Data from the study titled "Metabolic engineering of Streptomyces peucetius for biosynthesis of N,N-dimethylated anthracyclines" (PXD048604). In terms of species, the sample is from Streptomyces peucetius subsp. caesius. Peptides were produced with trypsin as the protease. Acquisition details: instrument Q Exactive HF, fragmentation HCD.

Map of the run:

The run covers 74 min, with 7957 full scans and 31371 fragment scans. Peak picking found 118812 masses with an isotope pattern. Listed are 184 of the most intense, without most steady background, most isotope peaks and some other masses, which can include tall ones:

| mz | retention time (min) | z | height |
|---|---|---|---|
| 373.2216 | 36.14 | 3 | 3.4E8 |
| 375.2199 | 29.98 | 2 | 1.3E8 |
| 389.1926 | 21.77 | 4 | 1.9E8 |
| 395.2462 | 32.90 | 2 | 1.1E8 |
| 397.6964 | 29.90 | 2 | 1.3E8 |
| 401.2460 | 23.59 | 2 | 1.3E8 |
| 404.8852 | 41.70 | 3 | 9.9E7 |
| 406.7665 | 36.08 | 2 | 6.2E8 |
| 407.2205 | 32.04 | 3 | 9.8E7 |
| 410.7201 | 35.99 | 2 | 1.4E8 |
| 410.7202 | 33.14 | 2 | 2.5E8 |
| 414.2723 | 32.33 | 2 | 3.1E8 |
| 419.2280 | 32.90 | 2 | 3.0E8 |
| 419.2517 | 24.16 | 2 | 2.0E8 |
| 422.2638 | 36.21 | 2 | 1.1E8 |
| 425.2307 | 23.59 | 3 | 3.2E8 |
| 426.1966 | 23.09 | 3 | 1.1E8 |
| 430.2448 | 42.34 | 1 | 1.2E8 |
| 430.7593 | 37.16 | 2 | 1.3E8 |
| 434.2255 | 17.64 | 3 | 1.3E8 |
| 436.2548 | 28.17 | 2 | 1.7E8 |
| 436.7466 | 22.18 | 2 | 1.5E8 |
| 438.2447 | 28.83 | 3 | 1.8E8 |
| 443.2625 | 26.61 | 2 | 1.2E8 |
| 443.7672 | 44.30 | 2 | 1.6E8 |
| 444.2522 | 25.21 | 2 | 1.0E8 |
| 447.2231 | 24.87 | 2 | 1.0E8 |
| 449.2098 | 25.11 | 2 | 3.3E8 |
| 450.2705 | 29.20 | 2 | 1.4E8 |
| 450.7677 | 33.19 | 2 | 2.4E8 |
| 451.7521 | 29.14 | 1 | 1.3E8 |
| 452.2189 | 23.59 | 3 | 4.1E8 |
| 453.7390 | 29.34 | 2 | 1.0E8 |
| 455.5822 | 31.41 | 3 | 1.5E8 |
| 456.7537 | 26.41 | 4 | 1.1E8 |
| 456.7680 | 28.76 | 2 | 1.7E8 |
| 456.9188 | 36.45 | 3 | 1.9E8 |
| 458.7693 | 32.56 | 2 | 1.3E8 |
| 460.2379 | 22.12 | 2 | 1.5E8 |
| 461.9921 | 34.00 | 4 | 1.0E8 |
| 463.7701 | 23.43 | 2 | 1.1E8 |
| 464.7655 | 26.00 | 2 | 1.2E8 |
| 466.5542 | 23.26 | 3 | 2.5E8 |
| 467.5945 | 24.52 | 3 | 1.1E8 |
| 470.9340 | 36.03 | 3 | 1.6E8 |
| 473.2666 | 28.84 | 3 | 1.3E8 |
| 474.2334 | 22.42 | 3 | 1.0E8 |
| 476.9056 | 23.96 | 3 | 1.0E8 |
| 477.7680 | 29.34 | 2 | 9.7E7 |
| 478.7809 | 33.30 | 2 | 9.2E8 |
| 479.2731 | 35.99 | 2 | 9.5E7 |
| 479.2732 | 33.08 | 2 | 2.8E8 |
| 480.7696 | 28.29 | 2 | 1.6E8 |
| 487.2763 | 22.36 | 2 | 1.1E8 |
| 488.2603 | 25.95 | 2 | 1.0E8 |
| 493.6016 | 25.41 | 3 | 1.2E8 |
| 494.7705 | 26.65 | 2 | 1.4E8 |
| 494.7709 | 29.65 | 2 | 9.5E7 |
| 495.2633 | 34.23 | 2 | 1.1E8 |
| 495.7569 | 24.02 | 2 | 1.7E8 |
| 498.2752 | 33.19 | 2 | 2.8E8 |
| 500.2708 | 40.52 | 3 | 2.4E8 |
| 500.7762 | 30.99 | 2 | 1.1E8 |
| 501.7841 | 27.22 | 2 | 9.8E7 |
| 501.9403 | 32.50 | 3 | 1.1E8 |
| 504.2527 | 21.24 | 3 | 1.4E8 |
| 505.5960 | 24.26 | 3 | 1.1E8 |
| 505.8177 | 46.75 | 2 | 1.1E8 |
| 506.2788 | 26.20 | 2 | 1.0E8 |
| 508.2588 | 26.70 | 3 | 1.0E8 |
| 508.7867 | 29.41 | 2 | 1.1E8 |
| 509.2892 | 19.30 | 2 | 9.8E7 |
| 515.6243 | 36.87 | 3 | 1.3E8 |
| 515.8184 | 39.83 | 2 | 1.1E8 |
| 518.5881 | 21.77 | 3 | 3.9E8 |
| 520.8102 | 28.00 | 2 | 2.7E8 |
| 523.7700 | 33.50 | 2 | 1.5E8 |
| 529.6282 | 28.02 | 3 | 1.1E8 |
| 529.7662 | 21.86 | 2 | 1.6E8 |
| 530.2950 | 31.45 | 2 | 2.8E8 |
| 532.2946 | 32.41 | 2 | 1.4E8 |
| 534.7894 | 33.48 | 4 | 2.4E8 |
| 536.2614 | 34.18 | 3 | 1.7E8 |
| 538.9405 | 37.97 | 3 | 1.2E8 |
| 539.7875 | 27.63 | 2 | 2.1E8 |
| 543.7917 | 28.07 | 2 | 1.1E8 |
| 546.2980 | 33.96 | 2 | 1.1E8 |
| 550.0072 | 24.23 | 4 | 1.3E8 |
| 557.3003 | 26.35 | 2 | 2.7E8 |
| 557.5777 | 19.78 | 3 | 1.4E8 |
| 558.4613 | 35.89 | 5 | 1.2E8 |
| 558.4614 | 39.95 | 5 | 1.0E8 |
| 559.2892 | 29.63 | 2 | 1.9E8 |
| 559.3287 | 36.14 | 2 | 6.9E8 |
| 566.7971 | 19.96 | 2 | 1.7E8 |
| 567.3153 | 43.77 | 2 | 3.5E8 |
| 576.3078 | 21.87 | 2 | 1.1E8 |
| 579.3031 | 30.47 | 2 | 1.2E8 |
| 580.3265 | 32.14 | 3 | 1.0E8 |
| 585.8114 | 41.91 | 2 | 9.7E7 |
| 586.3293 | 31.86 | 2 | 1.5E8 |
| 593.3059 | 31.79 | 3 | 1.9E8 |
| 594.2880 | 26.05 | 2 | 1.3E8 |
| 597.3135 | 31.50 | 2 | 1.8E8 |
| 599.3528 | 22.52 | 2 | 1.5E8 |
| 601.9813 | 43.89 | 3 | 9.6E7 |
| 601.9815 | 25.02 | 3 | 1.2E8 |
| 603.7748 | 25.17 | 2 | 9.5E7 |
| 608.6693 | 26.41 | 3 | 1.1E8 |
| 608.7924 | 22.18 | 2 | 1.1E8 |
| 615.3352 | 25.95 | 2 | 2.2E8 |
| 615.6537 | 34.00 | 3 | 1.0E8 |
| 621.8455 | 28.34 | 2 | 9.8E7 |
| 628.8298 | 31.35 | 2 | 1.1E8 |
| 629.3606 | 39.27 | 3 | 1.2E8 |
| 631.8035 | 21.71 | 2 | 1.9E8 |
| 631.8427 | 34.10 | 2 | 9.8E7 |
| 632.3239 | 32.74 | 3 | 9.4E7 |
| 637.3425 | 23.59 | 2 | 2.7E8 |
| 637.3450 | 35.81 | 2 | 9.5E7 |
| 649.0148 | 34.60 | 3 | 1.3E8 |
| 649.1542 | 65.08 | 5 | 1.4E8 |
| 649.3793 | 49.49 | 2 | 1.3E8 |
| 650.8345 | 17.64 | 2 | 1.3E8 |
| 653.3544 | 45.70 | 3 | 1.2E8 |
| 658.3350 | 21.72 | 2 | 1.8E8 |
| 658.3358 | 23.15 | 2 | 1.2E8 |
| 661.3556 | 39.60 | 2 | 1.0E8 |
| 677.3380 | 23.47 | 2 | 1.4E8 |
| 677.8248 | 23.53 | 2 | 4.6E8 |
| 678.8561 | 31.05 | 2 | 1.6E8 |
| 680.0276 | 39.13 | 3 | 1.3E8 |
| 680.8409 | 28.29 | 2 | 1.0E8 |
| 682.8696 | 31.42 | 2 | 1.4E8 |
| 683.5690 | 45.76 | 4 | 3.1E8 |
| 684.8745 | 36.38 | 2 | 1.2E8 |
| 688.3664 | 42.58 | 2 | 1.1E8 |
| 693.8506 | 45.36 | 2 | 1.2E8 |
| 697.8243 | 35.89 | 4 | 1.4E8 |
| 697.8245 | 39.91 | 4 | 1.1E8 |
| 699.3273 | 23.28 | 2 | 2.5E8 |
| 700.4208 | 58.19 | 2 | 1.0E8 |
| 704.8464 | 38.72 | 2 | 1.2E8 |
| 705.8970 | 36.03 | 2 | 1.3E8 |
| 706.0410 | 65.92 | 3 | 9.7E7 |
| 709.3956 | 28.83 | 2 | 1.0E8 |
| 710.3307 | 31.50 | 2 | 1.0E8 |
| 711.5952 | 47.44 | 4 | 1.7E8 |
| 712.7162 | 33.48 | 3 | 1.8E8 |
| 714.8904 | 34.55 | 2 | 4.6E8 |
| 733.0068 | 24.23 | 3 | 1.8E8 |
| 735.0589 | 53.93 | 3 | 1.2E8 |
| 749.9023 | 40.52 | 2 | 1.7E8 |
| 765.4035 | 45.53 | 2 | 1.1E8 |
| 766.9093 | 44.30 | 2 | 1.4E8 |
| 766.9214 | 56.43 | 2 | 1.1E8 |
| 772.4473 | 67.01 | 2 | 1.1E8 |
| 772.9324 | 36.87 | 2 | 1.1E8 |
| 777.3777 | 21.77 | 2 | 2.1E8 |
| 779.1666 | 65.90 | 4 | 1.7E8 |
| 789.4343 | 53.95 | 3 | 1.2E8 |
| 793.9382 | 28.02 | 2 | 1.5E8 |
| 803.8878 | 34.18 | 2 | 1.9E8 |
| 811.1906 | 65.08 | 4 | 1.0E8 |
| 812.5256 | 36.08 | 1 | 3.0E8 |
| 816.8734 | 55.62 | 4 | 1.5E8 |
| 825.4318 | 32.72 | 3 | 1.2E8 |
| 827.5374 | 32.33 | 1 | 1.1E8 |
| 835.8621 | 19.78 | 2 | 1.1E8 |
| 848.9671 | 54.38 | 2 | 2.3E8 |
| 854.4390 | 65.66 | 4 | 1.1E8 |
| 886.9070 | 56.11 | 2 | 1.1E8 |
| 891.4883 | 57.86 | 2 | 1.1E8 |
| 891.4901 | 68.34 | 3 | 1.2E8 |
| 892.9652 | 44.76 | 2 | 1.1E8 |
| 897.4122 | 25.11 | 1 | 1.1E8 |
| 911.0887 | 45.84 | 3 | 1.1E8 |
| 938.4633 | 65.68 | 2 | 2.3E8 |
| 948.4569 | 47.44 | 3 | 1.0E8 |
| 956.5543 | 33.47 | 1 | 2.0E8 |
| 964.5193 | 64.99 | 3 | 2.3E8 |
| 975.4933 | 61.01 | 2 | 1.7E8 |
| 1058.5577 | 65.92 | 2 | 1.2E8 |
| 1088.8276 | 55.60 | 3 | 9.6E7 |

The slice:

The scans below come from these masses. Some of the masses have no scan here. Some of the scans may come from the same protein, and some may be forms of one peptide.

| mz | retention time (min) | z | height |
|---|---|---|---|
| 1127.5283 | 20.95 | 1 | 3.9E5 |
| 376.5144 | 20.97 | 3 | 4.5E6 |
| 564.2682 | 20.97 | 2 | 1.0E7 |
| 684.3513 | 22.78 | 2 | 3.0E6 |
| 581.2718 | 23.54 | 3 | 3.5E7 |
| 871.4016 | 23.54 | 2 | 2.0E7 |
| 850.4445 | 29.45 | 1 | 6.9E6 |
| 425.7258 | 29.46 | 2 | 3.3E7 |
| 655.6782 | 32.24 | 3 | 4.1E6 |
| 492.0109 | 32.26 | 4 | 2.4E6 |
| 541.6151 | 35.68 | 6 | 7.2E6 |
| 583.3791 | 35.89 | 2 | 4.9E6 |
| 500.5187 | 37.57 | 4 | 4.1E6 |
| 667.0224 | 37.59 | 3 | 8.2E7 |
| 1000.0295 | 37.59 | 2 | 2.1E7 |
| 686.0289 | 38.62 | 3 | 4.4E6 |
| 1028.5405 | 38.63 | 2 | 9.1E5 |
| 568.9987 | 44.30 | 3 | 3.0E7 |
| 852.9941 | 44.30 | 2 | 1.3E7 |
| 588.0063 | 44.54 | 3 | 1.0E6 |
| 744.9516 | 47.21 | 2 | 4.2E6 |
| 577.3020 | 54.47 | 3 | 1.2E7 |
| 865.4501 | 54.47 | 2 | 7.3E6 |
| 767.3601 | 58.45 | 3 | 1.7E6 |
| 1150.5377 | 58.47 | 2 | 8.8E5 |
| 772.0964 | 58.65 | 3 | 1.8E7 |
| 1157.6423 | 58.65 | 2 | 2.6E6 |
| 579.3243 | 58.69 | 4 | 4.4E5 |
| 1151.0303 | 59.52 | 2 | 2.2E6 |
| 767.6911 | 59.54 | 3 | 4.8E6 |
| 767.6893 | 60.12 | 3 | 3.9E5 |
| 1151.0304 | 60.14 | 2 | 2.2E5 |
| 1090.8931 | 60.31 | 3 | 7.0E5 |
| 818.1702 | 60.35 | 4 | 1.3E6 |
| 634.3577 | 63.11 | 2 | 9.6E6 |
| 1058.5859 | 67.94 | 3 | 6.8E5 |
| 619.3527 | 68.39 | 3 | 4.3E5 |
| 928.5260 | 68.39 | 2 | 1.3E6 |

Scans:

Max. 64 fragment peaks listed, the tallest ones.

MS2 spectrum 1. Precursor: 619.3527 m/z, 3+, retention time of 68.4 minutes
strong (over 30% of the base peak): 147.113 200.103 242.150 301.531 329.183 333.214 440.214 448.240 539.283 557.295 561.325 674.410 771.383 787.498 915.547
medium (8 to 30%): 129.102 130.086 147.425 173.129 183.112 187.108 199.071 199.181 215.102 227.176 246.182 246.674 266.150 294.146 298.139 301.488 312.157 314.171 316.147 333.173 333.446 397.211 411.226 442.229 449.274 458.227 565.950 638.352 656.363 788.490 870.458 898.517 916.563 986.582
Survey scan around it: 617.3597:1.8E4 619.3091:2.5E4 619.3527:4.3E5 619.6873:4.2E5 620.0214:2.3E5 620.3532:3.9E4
Sequences that fit:
1. ESLQVVDVAQLLLDSVK [almost certain, 99%]
Fragment annotation: 147.113: y1, 246.182: y2, 333.214: y3, 448.240: y4, 561.325: y5, 674.410: y6, 787.498: y7, 915.547: y8, 986.582: y9, 458.227: b4, 557.295: b5, 656.363: b6, 771.383: b7, 870.458: b8, 129.102: y1-18, 130.086: y1-17, 449.274: y8-18^2, 199.071: b2-18, 312.157: b3-18, 440.214: b4-18, 539.283: b5-18, 638.352: b6-18, 187.108: SV internal, 199.181: LL-28 internal, 200.103: AQ internal, 215.102: VD internal, 227.176: LL internal, 242.150: LQ internal, 314.171: VVD internal, 329.183: SLQ internal, 442.229: QVVD internal

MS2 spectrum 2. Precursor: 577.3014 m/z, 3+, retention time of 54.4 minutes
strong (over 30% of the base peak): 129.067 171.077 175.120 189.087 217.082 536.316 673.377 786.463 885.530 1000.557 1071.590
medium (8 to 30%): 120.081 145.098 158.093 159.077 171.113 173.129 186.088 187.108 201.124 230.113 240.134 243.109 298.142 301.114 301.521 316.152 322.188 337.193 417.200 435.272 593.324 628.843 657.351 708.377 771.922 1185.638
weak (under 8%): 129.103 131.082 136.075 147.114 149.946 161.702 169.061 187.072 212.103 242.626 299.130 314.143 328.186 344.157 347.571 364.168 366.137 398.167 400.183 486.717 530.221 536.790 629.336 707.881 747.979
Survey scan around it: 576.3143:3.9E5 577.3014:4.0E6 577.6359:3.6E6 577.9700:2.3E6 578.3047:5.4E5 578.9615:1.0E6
Sequences that fit:
1. TDVTGANADVLHTLFR [almost certain, 99%]
Fragment annotation: 175.120: y1, 322.188: y2, 435.272: y3, 536.316: y4, 673.377: y5, 337.193: y5^2, 786.463: y6, 885.530: y7, 1000.557: y8, 1071.590: y9, 1185.638: y10, 593.324: y10^2, 628.843: y11^2, 657.351: y12^2, 707.881: y13^2, 217.082: b2, 316.152: b3, 417.200: b4, 158.093: y1-17, 328.186: y5-18^2, 298.142: b3-18, 189.087: a2, 129.067: GA internal, 131.082: TG-28 internal, 159.077: TG internal, 173.129: VT-28 internal, 186.088: AN internal, 187.072: AD internal, 201.124: VT internal, 212.103: TGA-18 internal, 230.113: TGA internal, 243.109: GAN internal, 301.114: NAD internal, 344.157: TGAN internal, 400.183: NADV internal, 120.081: F immonium, 708.377: y13^2 isotope

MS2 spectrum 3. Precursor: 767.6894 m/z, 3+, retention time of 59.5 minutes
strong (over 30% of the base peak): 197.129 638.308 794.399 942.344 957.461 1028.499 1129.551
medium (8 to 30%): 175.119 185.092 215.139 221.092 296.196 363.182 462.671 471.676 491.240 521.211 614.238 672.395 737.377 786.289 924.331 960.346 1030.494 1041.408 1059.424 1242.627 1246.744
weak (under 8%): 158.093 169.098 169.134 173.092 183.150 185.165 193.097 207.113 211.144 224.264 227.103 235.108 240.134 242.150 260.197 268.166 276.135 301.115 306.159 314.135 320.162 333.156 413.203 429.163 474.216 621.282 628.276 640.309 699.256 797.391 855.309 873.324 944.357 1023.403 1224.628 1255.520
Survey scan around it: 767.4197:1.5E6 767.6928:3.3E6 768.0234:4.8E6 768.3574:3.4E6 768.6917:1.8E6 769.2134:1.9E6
Sequences that fit:
1. SPEN[Deamidated]GGAGDSSVLTAYGVFQGMR [almost certain, 98%]
Fragment annotation: 175.119: y1, 306.159: y2, 363.182: y3, 491.240: y4, 638.308: y5, 737.377: y6, 794.399: y7, 957.461: y8, 1028.499: y9, 1129.551: y10, 1242.627: y11, 185.092: b2, 314.135: b3, 429.163: b4, 614.238: b7, 786.289: b9, 873.324: b10, 1059.424: b12, 158.093: y1-17, 474.216: y4-17, 621.282: y5-17, 1224.628: y11-18, 855.309: b10-18, 942.344: b11-18, 1041.408: b12-18, 173.092: TA internal, 193.097: YG-28 internal, 197.129: LT-18 internal, 207.113: AY-28 internal, 215.139: LT internal, 221.092: YG internal, 227.103: PE internal, 235.108: AY internal, 276.135: FQ internal, 301.115: N[Deamidated]GGA internal, 320.162: YGV internal, 333.156: FQG internal

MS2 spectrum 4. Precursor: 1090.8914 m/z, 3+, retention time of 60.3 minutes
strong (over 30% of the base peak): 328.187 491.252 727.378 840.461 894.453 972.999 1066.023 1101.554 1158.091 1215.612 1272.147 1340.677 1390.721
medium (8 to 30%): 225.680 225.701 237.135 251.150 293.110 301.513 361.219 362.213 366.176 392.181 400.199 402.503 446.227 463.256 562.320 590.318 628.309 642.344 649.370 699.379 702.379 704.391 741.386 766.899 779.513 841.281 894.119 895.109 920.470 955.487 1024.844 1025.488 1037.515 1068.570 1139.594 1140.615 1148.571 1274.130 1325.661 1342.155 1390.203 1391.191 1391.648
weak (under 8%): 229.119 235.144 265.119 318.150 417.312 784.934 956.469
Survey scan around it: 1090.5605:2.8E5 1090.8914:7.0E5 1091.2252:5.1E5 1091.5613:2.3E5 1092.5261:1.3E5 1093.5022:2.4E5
Sequences that fit:
1. VVEYVHLDLAGEPSVEEREVVSETIESVR isolated at M+1 [almost certain, 99%]
Fragment annotation: 361.219: y3, 704.391: y6, 920.470: y8, 702.379: y12^2, 766.899: y13^2, 972.999: y17^2, 1037.515: y18^2, 1066.023: y19^2, 1101.554: y20^2, 1158.091: y21^2, 1215.612: y22^2, 1272.147: y23^2, 1340.677: y24^2, 1390.203: y25^2, 328.187: b3, 491.252: b4, 590.318: b5, 727.378: b6, 840.461: b7, 955.487: b8, 1068.570: b9, 1325.661: b12, 1390.721: b25^2, 463.256: a4, 562.320: a5, 699.379: a6, 229.119: VE internal, 237.135: VH internal, 251.150: HL internal, 366.176: HLD internal, 392.181: VEY internal, 400.199: YVH internal

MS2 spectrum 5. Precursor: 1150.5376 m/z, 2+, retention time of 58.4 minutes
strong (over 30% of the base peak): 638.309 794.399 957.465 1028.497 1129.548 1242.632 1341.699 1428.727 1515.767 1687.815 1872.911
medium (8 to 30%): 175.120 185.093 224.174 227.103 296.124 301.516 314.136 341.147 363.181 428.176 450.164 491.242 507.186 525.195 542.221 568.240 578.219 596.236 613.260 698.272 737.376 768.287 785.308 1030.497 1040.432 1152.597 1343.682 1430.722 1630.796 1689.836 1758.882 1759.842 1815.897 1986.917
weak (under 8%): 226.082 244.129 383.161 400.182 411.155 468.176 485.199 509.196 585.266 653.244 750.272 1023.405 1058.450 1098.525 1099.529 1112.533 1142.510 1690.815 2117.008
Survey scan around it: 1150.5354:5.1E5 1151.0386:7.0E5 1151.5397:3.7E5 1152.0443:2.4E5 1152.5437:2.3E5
Against scan 3, the neutral mass is about 0.99 Da lighter. The peaks in common include scan 3's y4, y5, y6, y7, y8, y9, y10 and y11. Moved by the same mass: scan 3's b4 to 428.176, b7 to 613.260, b9 to 785.308, b12 to 1058.450.
Sequences that fit:
1. SPENGGAGDSSVLTAYGVFQGMR [almost certain, 99%]
Fragment annotation: 175.120: y1, 363.181: y3, 491.242: y4, 638.309: y5, 737.376: y6, 794.399: y7, 957.465: y8, 1028.497: y9, 1129.548: y10, 1242.632: y11, 1341.699: y12, 1428.727: y13, 1515.767: y14, 1630.796: y15, 1687.815: y16, 1815.897: y18, 1872.911: y19, 1986.917: y20, 185.093: b2, 314.136: b3, 428.176: b4, 485.199: b5, 542.221: b6, 613.260: b7, 785.308: b9, 1058.450: b12, 1112.533: y10-17, 296.124: b3-18, 411.155: b4-17, 468.176: b5-17, 525.195: b6-17, 596.236: b7-17, 768.287: b9-17, 1040.432: b12-18, 400.182: a4, 585.266: a7, 227.103: PE internal, 341.147: PEN internal

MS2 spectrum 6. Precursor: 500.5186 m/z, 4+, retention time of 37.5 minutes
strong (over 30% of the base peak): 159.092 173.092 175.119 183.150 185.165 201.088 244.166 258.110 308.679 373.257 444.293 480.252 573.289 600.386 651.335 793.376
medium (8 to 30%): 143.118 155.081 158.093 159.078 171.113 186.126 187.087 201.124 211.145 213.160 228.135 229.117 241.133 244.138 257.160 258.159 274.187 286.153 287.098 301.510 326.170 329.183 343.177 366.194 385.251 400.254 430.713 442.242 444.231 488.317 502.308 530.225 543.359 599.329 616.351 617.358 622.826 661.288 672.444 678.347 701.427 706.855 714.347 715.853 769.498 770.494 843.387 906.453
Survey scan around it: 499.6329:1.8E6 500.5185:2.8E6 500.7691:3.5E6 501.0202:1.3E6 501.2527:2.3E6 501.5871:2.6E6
Sequences that fit:
1. VLDGNLGKEGDEATGVAVVR [highly likely, 90%]
Fragment annotation: 175.119: y1, 274.187: y2, 373.257: y3, 444.293: y4, 543.359: y5, 600.386: y6, 701.427: y7, 444.231: y13^3, 213.160: b2, 158.093: y1-17, 257.160: y2-17, 651.335: b7-18, 185.165: a2, 228.135: GVA internal, 287.098: DGN internal, 329.183: ATGV internal

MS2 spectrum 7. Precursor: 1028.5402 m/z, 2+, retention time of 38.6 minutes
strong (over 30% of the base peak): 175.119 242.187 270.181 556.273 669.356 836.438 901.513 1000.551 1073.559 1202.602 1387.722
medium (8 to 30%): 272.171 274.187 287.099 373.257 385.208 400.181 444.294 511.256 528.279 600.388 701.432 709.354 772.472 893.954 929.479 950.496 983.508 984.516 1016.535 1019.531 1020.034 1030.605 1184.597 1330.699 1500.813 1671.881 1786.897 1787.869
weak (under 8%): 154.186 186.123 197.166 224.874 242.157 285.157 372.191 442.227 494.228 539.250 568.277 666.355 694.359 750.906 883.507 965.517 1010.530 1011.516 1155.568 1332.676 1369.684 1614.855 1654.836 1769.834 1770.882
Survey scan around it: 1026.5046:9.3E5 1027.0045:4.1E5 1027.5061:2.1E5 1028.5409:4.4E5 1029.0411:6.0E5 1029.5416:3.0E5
Against scan 6, this peptide measures about 57.02 Da heavier. Recurring here: that scan's y1, y2, y3, y4, y6 and y7. Shifted by that mass: that scan's b2 to 270.181.
Sequences that fit:
1. [Carbamidomethyl]-VLDGNLGKEGDEATGVAVVR [more likely than not, 80%]
2. none of these [less likely, 20%]
Fragment annotation: 175.119: y1, 274.187: y2, 373.257: y3, 444.294: y4, 600.388: y6, 701.432: y7, 772.472: y8, 901.513: y9, 1016.535: y10, 1073.559: y11, 1202.602: y12, 1330.699: y13, 1387.722: y14, 694.359: y14^2, 1500.813: y15, 750.906: y15^2, 1614.855: y16, 1671.881: y17, 836.438: y17^2, 1786.897: y18, 893.954: y18^2, 950.496: y19^2, 270.181: b2, 385.208: b3, 442.227: b4, 556.273: b5, 669.356: b6, 983.508: b9, 1155.568: b11, 883.507: y9-18, 528.279: y11-18^2, 1184.597: y12-18, 1654.836: y17-17, 539.250: b5-17, 709.354: b7-17, 965.517: b9-18, 242.187: a2, 1019.531: precursor-18^2, 1020.034: precursor-17^2, 186.123: GK internal, 285.157: GNL internal, 287.099: DGN internal, 372.191: GKEG internal, 400.181: LDGN internal, 984.516: b9 isotope

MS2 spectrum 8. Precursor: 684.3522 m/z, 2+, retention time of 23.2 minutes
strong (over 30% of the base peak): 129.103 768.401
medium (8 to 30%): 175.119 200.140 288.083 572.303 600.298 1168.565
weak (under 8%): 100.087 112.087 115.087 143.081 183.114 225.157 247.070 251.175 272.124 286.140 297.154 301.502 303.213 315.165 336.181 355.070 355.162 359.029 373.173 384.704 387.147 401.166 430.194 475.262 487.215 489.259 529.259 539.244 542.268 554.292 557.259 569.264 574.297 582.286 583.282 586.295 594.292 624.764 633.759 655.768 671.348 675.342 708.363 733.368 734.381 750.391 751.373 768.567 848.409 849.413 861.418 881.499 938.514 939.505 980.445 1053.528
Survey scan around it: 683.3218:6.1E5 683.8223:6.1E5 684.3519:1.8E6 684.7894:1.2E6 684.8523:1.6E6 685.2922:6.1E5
Sequences that fit:
1. AKDDGIPPAAAADR [almost certain, 99%]
Fragment annotation: 175.119: y1, 574.297: y6, 671.348: y7, 336.181: y7^2, 768.401: y8, 384.704: y8^2, 881.499: y9, 938.514: y10, 1053.528: y11, 1168.565: y12, 200.140: b2, 315.165: b3, 430.194: b4, 487.215: b5, 600.298: b6, 557.259: y6-17, 750.391: y8-18, 751.373: y8-17, 183.114: b2-17, 297.154: b3-18, 582.286: b6-18, 583.282: b6-17, 848.409: b9-17, 572.303: a6, 675.342: precursor-18^2, 115.087: AA-28 internal, 143.081: AA internal, 286.140: DGI internal, 288.083: DDG internal, 401.166: DDGI internal, 112.087: R-17 immonium

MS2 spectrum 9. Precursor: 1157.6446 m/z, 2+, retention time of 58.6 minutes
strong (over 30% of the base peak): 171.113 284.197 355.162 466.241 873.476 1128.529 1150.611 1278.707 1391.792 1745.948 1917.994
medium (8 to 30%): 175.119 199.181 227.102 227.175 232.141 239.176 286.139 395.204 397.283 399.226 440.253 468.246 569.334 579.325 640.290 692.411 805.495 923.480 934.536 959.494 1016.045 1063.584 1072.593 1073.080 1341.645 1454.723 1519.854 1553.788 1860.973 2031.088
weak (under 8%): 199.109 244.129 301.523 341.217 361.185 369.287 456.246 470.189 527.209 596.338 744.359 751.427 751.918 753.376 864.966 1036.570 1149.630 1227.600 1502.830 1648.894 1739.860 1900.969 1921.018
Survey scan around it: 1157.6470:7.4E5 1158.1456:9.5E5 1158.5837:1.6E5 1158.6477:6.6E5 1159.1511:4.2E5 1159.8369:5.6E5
Sequences that fit:
1. AVIIGDPEQIKSEELLLAYGR [almost certain, 99%]
Fragment annotation: 175.119: y1, 232.141: y2, 395.204: y3, 466.241: y4, 579.325: y5, 692.411: y6, 805.495: y7, 934.536: y8, 1063.584: y9, 1150.611: y10, 1278.707: y11, 1391.792: y12, 1519.854: y13, 1648.894: y14, 1745.948: y15, 873.476: y15^2, 1860.973: y16, 1917.994: y17, 959.494: y17^2, 2031.088: y18, 1016.045: y18^2, 1072.593: y19^2, 171.113: b2, 284.197: b3, 397.283: b4, 569.334: b6, 923.480: b9, 1036.570: b10, 1502.830: y13-17, 751.427: y13-18^2, 751.918: y13-17^2, 864.966: y15-17^2, 1900.969: y17-17, 369.287: a4, 199.109: PE-28 internal, 199.181: II-28 internal, 227.102: PE internal, 227.175: II internal, 286.139: IGD internal, 355.162: PEQ internal, 399.226: IIGD internal, 468.246: PEQI internal, 470.189: DPEQ internal, 596.338: PEQIK internal
Probable second peptide in the scan: VFNTLGEVLNVPEENANIGER/2 at m/z 1157.59, with 361.185: b3, 1128.529: y10, 1227.600: y11, 1341.645: y12, 1454.723: y13, 1553.788: y14, 1739.860: y16

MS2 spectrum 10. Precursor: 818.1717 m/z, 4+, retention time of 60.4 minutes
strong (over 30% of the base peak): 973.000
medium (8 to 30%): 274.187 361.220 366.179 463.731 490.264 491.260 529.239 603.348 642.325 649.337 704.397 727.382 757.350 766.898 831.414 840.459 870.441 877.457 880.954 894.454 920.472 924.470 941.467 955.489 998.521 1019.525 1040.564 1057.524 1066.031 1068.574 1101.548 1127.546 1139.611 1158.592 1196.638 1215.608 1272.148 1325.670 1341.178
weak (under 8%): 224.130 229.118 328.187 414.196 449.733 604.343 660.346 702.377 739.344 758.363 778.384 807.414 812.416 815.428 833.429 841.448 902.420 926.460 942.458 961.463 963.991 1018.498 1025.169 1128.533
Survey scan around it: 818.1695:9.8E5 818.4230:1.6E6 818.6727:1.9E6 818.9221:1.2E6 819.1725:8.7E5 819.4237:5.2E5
Sequences that fit:
1. VVEYVHLDLAGEPSVEEREVVSETIESVR [almost certain, 99%]
Fragment annotation: 274.187: y2, 361.220: y3, 490.264: y4, 603.348: y5, 704.397: y6, 833.429: y7, 920.472: y8, 1019.525: y9, 702.377: y12^2, 766.898: y13^2, 831.414: y14^2, 880.954: y15^2, 924.470: y16^2, 973.000: y17^2, 1066.031: y19^2, 1101.548: y20^2, 1215.608: y22^2, 1272.148: y23^2, 1057.524: y28^3, 328.187: b3, 727.382: b6, 840.459: b7, 955.489: b8, 1068.574: b9, 1139.611: b10, 1196.638: b11, 1325.670: b12, 815.428: y7-18, 963.991: y17-18^2, 229.118: VE internal, 366.179: HLD internal, 529.239: EYVH internal

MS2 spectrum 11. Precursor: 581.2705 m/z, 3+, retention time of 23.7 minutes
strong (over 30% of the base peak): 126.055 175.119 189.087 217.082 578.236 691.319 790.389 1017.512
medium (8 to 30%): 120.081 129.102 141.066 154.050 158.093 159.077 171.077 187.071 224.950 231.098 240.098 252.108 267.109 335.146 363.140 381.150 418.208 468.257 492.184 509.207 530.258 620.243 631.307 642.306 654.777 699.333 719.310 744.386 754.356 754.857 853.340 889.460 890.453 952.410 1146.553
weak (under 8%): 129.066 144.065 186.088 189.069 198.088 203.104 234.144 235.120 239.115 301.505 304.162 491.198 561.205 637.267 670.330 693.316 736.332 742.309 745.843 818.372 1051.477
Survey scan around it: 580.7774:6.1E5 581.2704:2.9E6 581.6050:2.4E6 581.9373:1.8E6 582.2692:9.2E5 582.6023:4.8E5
Sequences that fit:
1. SEQGGHEQVVLC[Carbamidomethyl]QDR [almost certain, 99%]
Fragment annotation: 175.119: y1, 418.208: y3, 578.236: y4, 691.319: y5, 790.389: y6, 889.460: y7, 1017.512: y8, 1146.553: y9, 642.306: y10^2, 699.333: y12^2, 217.082: b2, 363.140: b7^2, 853.340: b8, 952.410: b9, 1051.477: b10, 158.093: y1-17, 561.205: y4-17, 754.356: y13-18^2, 754.857: y13-17^2, 189.087: a2, 186.088: QG internal, 239.115: HE-28 internal, 252.108: GGH internal, 267.109: HE internal, 381.150: GGHE internal

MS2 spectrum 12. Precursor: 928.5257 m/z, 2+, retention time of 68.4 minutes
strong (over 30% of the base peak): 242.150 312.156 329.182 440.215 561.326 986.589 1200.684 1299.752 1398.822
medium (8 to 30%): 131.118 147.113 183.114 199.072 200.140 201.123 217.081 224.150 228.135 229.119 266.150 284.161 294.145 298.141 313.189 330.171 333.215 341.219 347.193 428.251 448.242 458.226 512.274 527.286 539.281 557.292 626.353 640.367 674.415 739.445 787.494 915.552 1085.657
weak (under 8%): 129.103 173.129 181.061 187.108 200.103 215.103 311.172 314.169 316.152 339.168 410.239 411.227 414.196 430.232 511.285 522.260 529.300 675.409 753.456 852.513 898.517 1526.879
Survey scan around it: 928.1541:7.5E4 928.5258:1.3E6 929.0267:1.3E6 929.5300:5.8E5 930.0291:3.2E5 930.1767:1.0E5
Same neutral mass as scan 1, at another charge and at about the same time. The peaks in common include scan 1's y1, y3, y4, y5, y6, y7, y8 and y9.
Sequences that fit:
1. ESLQVVDVAQLLLDSVK [almost certain, 99%]
Fragment annotation: 147.113: y1, 333.215: y3, 448.242: y4, 561.326: y5, 674.415: y6, 787.494: y7, 915.552: y8, 986.589: y9, 1085.657: y10, 1200.684: y11, 1299.752: y12, 1398.822: y13, 1526.879: y14, 217.081: b2, 330.171: b3, 458.226: b4, 557.292: b5, 129.103: y1-18, 430.232: y4-18, 898.517: y8-17, 199.072: b2-18, 312.156: b3-18, 440.215: b4-18, 539.281: b5-18, 529.300: a5, 173.129: SL-28 internal, 183.114: SL-18 internal, 187.108: SV internal, 200.103: AQ internal, 200.140: QV-28 internal, 201.123: SL internal, 215.103: VD internal, 228.135: QV internal, 229.119: LD internal, 242.150: LQ internal, 298.141: LDS-18 internal, 311.172: SLQ-18 internal, 313.189: AQL internal, 314.169: VVD internal, 316.152: LDS internal, 329.182: SLQ internal, 341.219: LQV internal, 414.196: DVAQ internal, 428.251: SLQV internal

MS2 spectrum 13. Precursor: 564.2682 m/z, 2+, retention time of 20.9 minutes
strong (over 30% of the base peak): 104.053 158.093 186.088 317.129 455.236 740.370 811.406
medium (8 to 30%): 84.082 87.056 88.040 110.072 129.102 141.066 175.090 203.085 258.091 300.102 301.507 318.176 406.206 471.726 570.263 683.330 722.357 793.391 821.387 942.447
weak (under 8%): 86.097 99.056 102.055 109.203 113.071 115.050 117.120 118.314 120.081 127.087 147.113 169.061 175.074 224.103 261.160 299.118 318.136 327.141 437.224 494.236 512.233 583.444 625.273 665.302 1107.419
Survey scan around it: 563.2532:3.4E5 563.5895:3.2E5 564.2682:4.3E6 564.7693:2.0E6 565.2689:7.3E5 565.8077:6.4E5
Sequences that fit:
1. NAMAGLDHGGGK [almost certain, 99%]
Fragment annotation: 147.113: y1, 318.176: y4, 455.236: y5, 570.263: y6, 740.370: y8, 811.406: y9, 406.206: y9^2, 942.447: y10, 471.726: y10^2, 186.088: b2, 317.129: b3, 129.102: y1-18, 722.357: y8-18, 793.391: y9-18, 169.061: b2-17, 299.118: b3-18, 300.102: b3-17, 87.056: a1, 158.093: a2, 115.050: GG internal, 175.090: AM-28 internal, 203.085: AM internal, 84.082: K-17 immonium, 86.097: L/I immonium, 88.040: D immonium, 104.053: M immonium, 110.072: H immonium

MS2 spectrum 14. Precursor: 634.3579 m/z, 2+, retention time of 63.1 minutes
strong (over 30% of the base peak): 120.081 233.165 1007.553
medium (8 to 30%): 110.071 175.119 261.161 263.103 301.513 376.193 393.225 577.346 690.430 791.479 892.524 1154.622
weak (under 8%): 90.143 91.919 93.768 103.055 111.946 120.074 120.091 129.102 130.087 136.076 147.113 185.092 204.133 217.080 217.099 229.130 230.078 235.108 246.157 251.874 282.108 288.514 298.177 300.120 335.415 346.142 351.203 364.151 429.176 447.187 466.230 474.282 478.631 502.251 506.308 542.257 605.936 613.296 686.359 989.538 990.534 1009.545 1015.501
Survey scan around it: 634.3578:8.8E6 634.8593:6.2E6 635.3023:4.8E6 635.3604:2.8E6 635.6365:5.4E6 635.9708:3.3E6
Sequences that fit:
1. IFDTTLAIFAR [almost certain, 99%]
Fragment annotation: 175.119: y1, 246.157: y2, 393.225: y3, 506.308: y4, 577.346: y5, 690.430: y6, 791.479: y7, 892.524: y8, 1007.553: y9, 1154.622: y10, 261.161: b2, 229.130: y2-17, 989.538: y9-18, 990.534: y9-17, 233.165: a2, 235.108: FD-28 internal, 263.103: FD internal, 346.142: FDT-18 internal, 364.151: FDT internal, 120.081: F immonium

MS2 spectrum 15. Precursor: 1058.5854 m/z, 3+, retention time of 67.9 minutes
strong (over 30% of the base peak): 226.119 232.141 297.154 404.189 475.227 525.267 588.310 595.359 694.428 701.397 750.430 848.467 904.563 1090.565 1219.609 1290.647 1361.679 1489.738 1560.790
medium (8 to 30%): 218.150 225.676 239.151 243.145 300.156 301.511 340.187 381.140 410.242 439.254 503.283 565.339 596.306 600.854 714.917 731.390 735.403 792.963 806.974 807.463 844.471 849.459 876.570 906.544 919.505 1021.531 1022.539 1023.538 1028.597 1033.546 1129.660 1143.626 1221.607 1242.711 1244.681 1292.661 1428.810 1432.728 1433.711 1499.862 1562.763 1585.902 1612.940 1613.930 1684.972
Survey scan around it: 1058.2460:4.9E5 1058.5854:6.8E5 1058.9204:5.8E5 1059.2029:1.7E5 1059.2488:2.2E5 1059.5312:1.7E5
Sequences that fit:
1. VRPLEVPLPQALDALAGAAAEGNAFLLAGDGR isolated at M+1 [highly likely, 90%]
Fragment annotation: 232.141: y2, 404.189: y4, 475.227: y5, 588.310: y6, 701.397: y7, 848.467: y8, 919.505: y9, 1033.546: y10, 1090.565: y11, 1219.609: y12, 1290.647: y13, 1361.679: y14, 1432.728: y15, 1489.738: y16, 1560.790: y17, 1022.539: y22^2, 595.359: b5, 694.428: b6, 904.563: b8, 1129.660: b10, 565.339: b10^2, 600.854: b11^2, 1428.810: b13, 714.917: b13^2, 1499.862: b14, 750.430: b14^2, 1612.940: b15, 806.974: b15^2, 239.151: b2-17, 876.570: a8, 226.119: PQ internal, 297.154: PQA internal, 300.156: ALD internal, 340.187: PLE internal, 410.242: LPQA internal, 439.254: PLEV internal, 525.267: PQALD internal, 596.306: PQALDA internal, 1613.930: b15 isotope

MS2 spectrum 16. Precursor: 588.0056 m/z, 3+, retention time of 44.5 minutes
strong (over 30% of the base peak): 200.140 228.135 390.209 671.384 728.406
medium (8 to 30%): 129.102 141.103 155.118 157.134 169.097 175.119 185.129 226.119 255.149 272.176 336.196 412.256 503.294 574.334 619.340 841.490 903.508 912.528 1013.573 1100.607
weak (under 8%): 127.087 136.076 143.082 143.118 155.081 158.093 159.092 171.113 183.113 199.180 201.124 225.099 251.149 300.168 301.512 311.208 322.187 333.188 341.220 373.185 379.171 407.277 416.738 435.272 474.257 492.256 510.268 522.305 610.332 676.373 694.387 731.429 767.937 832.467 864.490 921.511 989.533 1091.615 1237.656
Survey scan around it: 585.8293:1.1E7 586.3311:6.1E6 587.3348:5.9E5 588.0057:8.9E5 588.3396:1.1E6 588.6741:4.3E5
Sequences that fit:
1. [Carbamidomethyl]-AVIAIHSTALGPALGGTR [more likely than not, 70%]
2. none of these [less likely, 30%]
Fragment annotation: 175.119: y1, 333.188: y3, 390.209: y4, 503.294: y5, 574.334: y6, 671.384: y7, 336.196: y7^2, 728.406: y8, 841.490: y9, 912.528: y10, 1013.573: y11, 1100.607: y12, 1237.656: y13, 619.340: y13^2, 767.937: y16^2, 228.135: b2, 341.220: b3, 412.256: b4, 921.511: b9, 1091.615: b11, 158.093: y1-17, 373.185: y4-17, 610.332: y13-18^2, 731.429: b7-18, 832.467: b8-18, 416.738: b8-18^2, 903.508: b9-18, 200.140: a2, 127.087: GP-28 internal, 141.103: PA-28 internal, 143.118: LG-28 internal, 155.081: GP internal, 157.134: IA-28 internal, 169.097: PA internal, 171.113: LG internal, 185.129: IA internal, 225.099: HS internal, 226.119: GPA internal, 251.149: IH internal, 322.187: AIH internal, 435.272: IAIH internal

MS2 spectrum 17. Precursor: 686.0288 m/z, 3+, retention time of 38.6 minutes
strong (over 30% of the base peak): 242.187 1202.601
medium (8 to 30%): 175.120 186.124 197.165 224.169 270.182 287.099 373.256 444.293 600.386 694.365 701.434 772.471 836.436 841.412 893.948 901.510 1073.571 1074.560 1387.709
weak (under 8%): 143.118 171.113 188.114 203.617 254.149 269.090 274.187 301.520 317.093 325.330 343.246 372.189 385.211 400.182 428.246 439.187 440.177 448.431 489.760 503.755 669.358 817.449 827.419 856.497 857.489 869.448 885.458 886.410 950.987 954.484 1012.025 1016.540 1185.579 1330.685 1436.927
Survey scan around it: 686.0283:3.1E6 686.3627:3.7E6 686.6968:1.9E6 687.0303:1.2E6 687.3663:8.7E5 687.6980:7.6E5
Against scan 6, this peptide measures about 57.02 Da heavier. Shared peaks include that scan's y1, y2, y3, y4, y6 and y7. Shifted by that mass: that scan's b2 to 270.182.
Sequences that fit:
1. [Carbamidomethyl]-VLDGNLGKEGDEATGVAVVR [more likely than not, 70%]
2. none of these [less likely, 30%]
Fragment annotation: 175.120: y1, 274.187: y2, 373.256: y3, 444.293: y4, 600.386: y6, 701.434: y7, 772.471: y8, 901.510: y9, 1016.540: y10, 1073.571: y11, 1202.601: y12, 1330.685: y13, 1387.709: y14, 694.365: y14^2, 836.436: y17^2, 893.948: y18^2, 270.182: b2, 385.211: b3, 669.358: b6, 1185.579: y12-17, 827.419: y17-18^2, 242.187: a2, 143.118: LG-28 internal, 171.113: LG internal, 186.124: GK internal, 287.099: DGN internal, 372.189: GKEG internal, 400.182: LDGN internal

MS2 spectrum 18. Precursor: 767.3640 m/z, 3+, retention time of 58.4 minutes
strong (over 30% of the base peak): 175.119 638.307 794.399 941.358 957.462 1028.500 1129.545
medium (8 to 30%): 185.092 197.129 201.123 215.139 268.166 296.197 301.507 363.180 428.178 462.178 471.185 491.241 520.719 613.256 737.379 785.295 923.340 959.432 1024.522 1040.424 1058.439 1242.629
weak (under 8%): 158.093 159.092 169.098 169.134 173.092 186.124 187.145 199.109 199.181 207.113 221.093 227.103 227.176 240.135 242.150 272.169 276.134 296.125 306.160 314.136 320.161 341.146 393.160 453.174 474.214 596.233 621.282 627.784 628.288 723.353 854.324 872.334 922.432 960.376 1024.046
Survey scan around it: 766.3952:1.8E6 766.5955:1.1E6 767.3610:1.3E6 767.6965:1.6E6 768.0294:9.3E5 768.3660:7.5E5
Same neutral mass as scan 5, at another charge and at about the same time. Recurring here: scan 5's y4, y5, y6, y7, y8, y9, y10 and y11.
Sequences that fit:
1. SPENGGAGDSSVLTAYGVFQGMR [almost certain, 99%]
Fragment annotation: 175.119: y1, 306.160: y2, 363.180: y3, 491.241: y4, 638.307: y5, 737.379: y6, 794.399: y7, 957.462: y8, 1028.500: y9, 1129.545: y10, 1242.629: y11, 185.092: b2, 314.136: b3, 428.178: b4, 613.256: b7, 872.334: b10, 1058.439: b12, 158.093: y1-17, 474.214: y4-17, 621.282: y5-17, 296.125: b3-18, 596.233: b7-17, 854.324: b10-18, 941.358: b11-18, 1040.424: b12-18, 173.092: TA internal, 187.145: LT-28 internal, 197.129: LT-18 internal, 199.109: PE-28 internal, 215.139: LT internal, 221.093: YG internal, 227.103: PE internal, 276.134: FQ internal, 320.161: YGV internal, 341.146: PEN internal

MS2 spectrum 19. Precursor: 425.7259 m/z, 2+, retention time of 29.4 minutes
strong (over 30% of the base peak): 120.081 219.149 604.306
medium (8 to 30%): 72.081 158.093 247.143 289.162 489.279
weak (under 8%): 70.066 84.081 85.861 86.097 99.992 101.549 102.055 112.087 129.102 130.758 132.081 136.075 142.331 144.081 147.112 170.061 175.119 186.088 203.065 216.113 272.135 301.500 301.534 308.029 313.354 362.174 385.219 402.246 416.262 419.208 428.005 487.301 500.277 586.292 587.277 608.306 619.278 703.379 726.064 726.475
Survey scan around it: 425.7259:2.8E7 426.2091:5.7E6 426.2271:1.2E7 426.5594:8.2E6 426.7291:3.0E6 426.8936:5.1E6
Sequences that fit:
1. FVDSLGGR [almost certain, 99%]
Fragment annotation: 175.119: y1, 289.162: y3, 402.246: y4, 489.279: y5, 604.306: y6, 703.379: y7, 247.143: b2, 362.174: b3, 158.093: y1-17, 272.135: y3-17, 385.219: y4-17, 586.292: y6-18, 587.277: y6-17, 219.149: a2, 203.065: DS internal, 72.081: V immonium, 86.097: L/I immonium, 112.087: R-17 immonium, 120.081: F immonium

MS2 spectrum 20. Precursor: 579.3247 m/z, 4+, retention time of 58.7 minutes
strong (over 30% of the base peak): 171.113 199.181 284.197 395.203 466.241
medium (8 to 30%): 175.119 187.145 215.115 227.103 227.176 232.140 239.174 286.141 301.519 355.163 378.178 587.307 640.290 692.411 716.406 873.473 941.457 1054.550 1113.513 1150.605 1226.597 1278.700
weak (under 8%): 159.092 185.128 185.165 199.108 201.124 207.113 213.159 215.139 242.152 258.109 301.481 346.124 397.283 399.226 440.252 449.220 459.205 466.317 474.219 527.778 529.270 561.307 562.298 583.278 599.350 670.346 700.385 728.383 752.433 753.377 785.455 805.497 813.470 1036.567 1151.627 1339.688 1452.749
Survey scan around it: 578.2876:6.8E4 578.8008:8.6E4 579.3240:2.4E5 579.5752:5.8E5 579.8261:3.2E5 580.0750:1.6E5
The same neutral mass as scan 9, in a different charge state and at about the same time. Recurring here: that scan's y2, y3, y4, y6, y7, y10, y11 and y15^2.
Sequences that fit:
1. AVIIGDPEQIKSEELLLAYGR [almost certain, 99%]
Fragment annotation: 175.119: y1, 232.140: y2, 395.203: y3, 466.241: y4, 692.411: y6, 805.497: y7, 1150.605: y10, 1278.700: y11, 873.473: y15^2, 171.113: b2, 284.197: b3, 397.283: b4, 1036.567: b10, 215.115: y2-17, 378.178: y3-17, 449.220: y4-17, 562.298: y5-17, 185.128: LA internal, 185.165: VI-28 internal, 199.108: PE-28 internal, 199.181: II-28 internal, 213.159: VI internal, 227.103: PE internal, 227.176: II internal, 242.152: QI internal, 258.109: EQ internal, 286.141: IGD internal, 346.124: SEE internal, 355.163: PEQ internal, 399.226: IIGD internal, 474.219: KSEE internal

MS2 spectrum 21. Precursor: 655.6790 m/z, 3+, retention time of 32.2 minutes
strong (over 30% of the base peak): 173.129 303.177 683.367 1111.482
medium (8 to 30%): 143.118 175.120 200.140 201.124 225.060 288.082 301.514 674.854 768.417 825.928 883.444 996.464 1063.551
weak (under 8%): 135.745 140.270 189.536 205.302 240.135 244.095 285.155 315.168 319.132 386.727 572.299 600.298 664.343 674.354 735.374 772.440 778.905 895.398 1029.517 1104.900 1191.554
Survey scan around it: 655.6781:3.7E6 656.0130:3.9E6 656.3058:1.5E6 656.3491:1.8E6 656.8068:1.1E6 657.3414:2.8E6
Compared with scan 8, this peptide measures about 597.33 Da heavier. Recurring here: scan 8's b2, b3, b6 and y1. Moved by the same mass, divided by the ion's charge: scan 8's y8^2 to 683.367 (y13^2 here).
Sequences that fit:
1. AKDDGIPPAAAADRIAEQR [highly likely, 90%]
Fragment annotation: 175.120: y1, 303.177: y2, 772.440: y6, 386.727: y6^2, 683.367: y13^2, 768.417: y15^2, 825.928: y16^2, 883.444: y17^2, 200.140: b2, 315.168: b3, 600.298: b6, 674.354: y13-18^2, 674.854: y13-17^2, 572.299: a6, 240.135: PAA internal, 285.155: AAAA internal, 288.082: DDG internal

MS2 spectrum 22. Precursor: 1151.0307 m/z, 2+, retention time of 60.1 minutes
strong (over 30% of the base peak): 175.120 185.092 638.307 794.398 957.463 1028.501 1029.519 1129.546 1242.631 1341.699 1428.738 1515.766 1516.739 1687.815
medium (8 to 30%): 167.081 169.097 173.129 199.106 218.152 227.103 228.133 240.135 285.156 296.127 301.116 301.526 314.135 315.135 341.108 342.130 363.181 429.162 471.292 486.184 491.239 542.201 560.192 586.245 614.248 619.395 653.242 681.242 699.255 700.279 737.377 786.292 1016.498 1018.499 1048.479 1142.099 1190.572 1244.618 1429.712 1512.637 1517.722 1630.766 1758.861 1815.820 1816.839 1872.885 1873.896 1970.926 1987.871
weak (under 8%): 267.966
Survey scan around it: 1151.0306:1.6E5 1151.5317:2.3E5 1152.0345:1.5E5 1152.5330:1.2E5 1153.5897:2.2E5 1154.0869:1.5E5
Same neutral mass as scan 3, at another charge. Recurring here: that scan's y4, y5, y6, y7, y8, y9, y10 and y11.
Sequences that fit:
1. SPEN[Deamidated]GGAGDSSVLTAYGVFQGMR [almost certain, 99%]
Fragment annotation: 175.120: y1, 363.181: y3, 491.239: y4, 638.307: y5, 737.377: y6, 794.398: y7, 957.463: y8, 1028.501: y9, 1129.546: y10, 1242.631: y11, 1341.699: y12, 1428.738: y13, 1515.766: y14, 1687.815: y16, 1758.861: y17, 1872.885: y19, 185.092: b2, 314.135: b3, 429.162: b4, 486.184: b5, 614.248: b7, 786.292: b9, 167.081: b2-18, 296.127: b3-18, 586.245: a7, 199.106: PE-28 internal, 227.103: PE internal, 301.116: N[Deamidated]GGA internal, 342.130: PEN[Deamidated] internal, 1873.896: y19 isotope

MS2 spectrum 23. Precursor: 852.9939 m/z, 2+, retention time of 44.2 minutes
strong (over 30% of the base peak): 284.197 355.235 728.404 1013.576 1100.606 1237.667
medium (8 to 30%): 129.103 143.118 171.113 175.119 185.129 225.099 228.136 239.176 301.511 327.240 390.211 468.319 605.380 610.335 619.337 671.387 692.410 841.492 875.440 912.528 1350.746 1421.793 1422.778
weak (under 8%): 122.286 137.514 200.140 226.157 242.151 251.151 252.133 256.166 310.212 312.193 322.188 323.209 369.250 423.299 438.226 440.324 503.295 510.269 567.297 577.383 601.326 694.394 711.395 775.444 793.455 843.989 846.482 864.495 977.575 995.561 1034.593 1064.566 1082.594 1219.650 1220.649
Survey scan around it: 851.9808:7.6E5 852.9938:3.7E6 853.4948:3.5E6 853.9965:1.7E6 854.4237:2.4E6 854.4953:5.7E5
Sequences that fit:
1. AVIAIHSTALGPALGGTR [almost certain, 99%]
Fragment annotation: 175.119: y1, 390.211: y4, 503.295: y5, 671.387: y7, 728.404: y8, 841.492: y9, 912.528: y10, 1013.576: y11, 1100.606: y12, 1237.667: y13, 619.337: y13^2, 1350.746: y14, 1421.793: y15, 711.395: y15^2, 171.113: b2, 284.197: b3, 355.235: b4, 468.319: b5, 605.380: b6, 692.410: b7, 793.455: b8, 864.495: b9, 977.575: b10, 1034.593: b11, 995.561: y11-18, 1082.594: y12-18, 1219.650: y13-18, 1220.649: y13-17, 610.335: y13-18^2, 775.444: b8-18, 846.482: b9-18, 143.118: a2, 327.240: a4, 440.324: a5, 577.383: a6, 843.989: precursor-18^2, 185.129: IA internal, 225.099: HS internal, 228.136: LGG internal, 242.151: ALG internal, 251.151: IH internal, 322.188: AIH internal

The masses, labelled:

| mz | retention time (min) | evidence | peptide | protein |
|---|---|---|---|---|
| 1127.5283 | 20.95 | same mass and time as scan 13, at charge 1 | NAMAGLDHGGGK | Valine dehydrogenase (A0ABY6IAU2) |
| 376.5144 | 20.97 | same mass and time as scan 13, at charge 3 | NAMAGLDHGGGK | Valine dehydrogenase (A0ABY6IAU2) |
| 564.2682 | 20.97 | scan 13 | NAMAGLDHGGGK | Valine dehydrogenase (A0ABY6IAU2) |
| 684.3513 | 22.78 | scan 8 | AKDDGIPPAAAADR | Valine dehydrogenase (A0ABY6IAU2) |
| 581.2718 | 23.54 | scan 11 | SEQGGHEQVVLC[Carbamidomethyl]QDR | Valine dehydrogenase (A0ABY6IAU2) |
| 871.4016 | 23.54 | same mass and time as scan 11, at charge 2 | SEQGGHEQVVLC[Carbamidomethyl]QDR | Valine dehydrogenase (A0ABY6IAU2) |
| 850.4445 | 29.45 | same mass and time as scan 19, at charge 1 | FVDSLGGR | Valine dehydrogenase (A0ABY6IAU2) |
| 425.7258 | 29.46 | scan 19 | FVDSLGGR | Valine dehydrogenase (A0ABY6IAU2) |
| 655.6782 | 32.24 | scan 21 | AKDDGIPPAAAADRIAEQR | Valine dehydrogenase (A0ABY6IAU2) |
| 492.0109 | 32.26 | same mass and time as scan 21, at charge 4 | AKDDGIPPAAAADRIAEQR | Valine dehydrogenase (A0ABY6IAU2) |
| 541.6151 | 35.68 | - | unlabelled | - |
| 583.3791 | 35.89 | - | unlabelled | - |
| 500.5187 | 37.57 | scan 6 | VLDGNLGKEGDEATGVAVVR | - |
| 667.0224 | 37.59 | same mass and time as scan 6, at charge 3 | VLDGNLGKEGDEATGVAVVR | - |
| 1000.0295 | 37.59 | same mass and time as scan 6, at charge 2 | VLDGNLGKEGDEATGVAVVR | - |
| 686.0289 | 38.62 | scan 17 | [Carbamidomethyl]-VLDGNLGKEGDEATGVAVVR (uncertain) | - |
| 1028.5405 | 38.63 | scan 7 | [Carbamidomethyl]-VLDGNLGKEGDEATGVAVVR (uncertain) | - |
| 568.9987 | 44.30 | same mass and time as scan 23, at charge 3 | AVIAIHSTALGPALGGTR | Valine dehydrogenase (A0ABY6IAU2) |
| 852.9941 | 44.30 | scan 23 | AVIAIHSTALGPALGGTR | Valine dehydrogenase (A0ABY6IAU2) |
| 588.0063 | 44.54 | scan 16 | [Carbamidomethyl]-AVIAIHSTALGPALGGTR (uncertain) | Valine dehydrogenase (A0ABY6IAU2), if the peptide is right |
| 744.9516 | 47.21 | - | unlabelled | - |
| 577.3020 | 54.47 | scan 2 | TDVTGANADVLHTLFR | Valine dehydrogenase (A0ABY6IAU2) |
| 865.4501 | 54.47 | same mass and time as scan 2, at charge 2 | TDVTGANADVLHTLFR | Valine dehydrogenase (A0ABY6IAU2) |
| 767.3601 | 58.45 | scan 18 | SPENGGAGDSSVLTAYGVFQGMR | Valine dehydrogenase (A0ABY6IAU2) |
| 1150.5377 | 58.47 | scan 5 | SPENGGAGDSSVLTAYGVFQGMR | Valine dehydrogenase (A0ABY6IAU2) |
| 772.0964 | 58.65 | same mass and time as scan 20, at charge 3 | AVIIGDPEQIKSEELLLAYGR | Valine dehydrogenase (A0ABY6IAU2) |
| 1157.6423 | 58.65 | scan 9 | AVIIGDPEQIKSEELLLAYGR | Valine dehydrogenase (A0ABY6IAU2) |
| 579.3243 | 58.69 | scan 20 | AVIIGDPEQIKSEELLLAYGR | Valine dehydrogenase (A0ABY6IAU2) |
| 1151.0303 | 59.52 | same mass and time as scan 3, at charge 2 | SPEN[Deamidated]GGAGDSSVLTAYGVFQGMR | Valine dehydrogenase (A0ABY6IAU2) |
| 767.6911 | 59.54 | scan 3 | SPEN[Deamidated]GGAGDSSVLTAYGVFQGMR | Valine dehydrogenase (A0ABY6IAU2) |
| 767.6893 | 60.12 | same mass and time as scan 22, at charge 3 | SPEN[Deamidated]GGAGDSSVLTAYGVFQGMR | Valine dehydrogenase (A0ABY6IAU2) |
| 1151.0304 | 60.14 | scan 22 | SPEN[Deamidated]GGAGDSSVLTAYGVFQGMR | Valine dehydrogenase (A0ABY6IAU2) |
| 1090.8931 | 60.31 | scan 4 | VVEYVHLDLAGEPSVEEREVVSETIESVR isolated at M+1 | - |
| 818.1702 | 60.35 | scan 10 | VVEYVHLDLAGEPSVEEREVVSETIESVR | - |
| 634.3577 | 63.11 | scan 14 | IFDTTLAIFAR | Valine dehydrogenase (A0ABY6IAU2) |
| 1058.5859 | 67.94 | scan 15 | VRPLEVPLPQALDALAGAAAEGNAFLLAGDGR isolated at M+1 | - |
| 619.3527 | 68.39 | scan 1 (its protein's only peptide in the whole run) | ESLQVVDVAQLLLDSVK | (Fe-S)-binding protein (A0ABY6I8W3) (rests on one peptide) |
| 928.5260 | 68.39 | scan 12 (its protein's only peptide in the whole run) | ESLQVVDVAQLLLDSVK | (Fe-S)-binding protein (A0ABY6I8W3) (rests on one peptide) |

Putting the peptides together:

- Scans 2, 3, 5, 8, 9, 11, 13, 14, 18, 19, 20, 21, 22 and 23: 10 peptides of Valine dehydrogenase (OGH68_17450, A0ABY6IAU2). These scans cover residues 2-32, 38-55, 80-120, 148-170 and 327-356 of its 363 residues. Scan 16 may belong here too.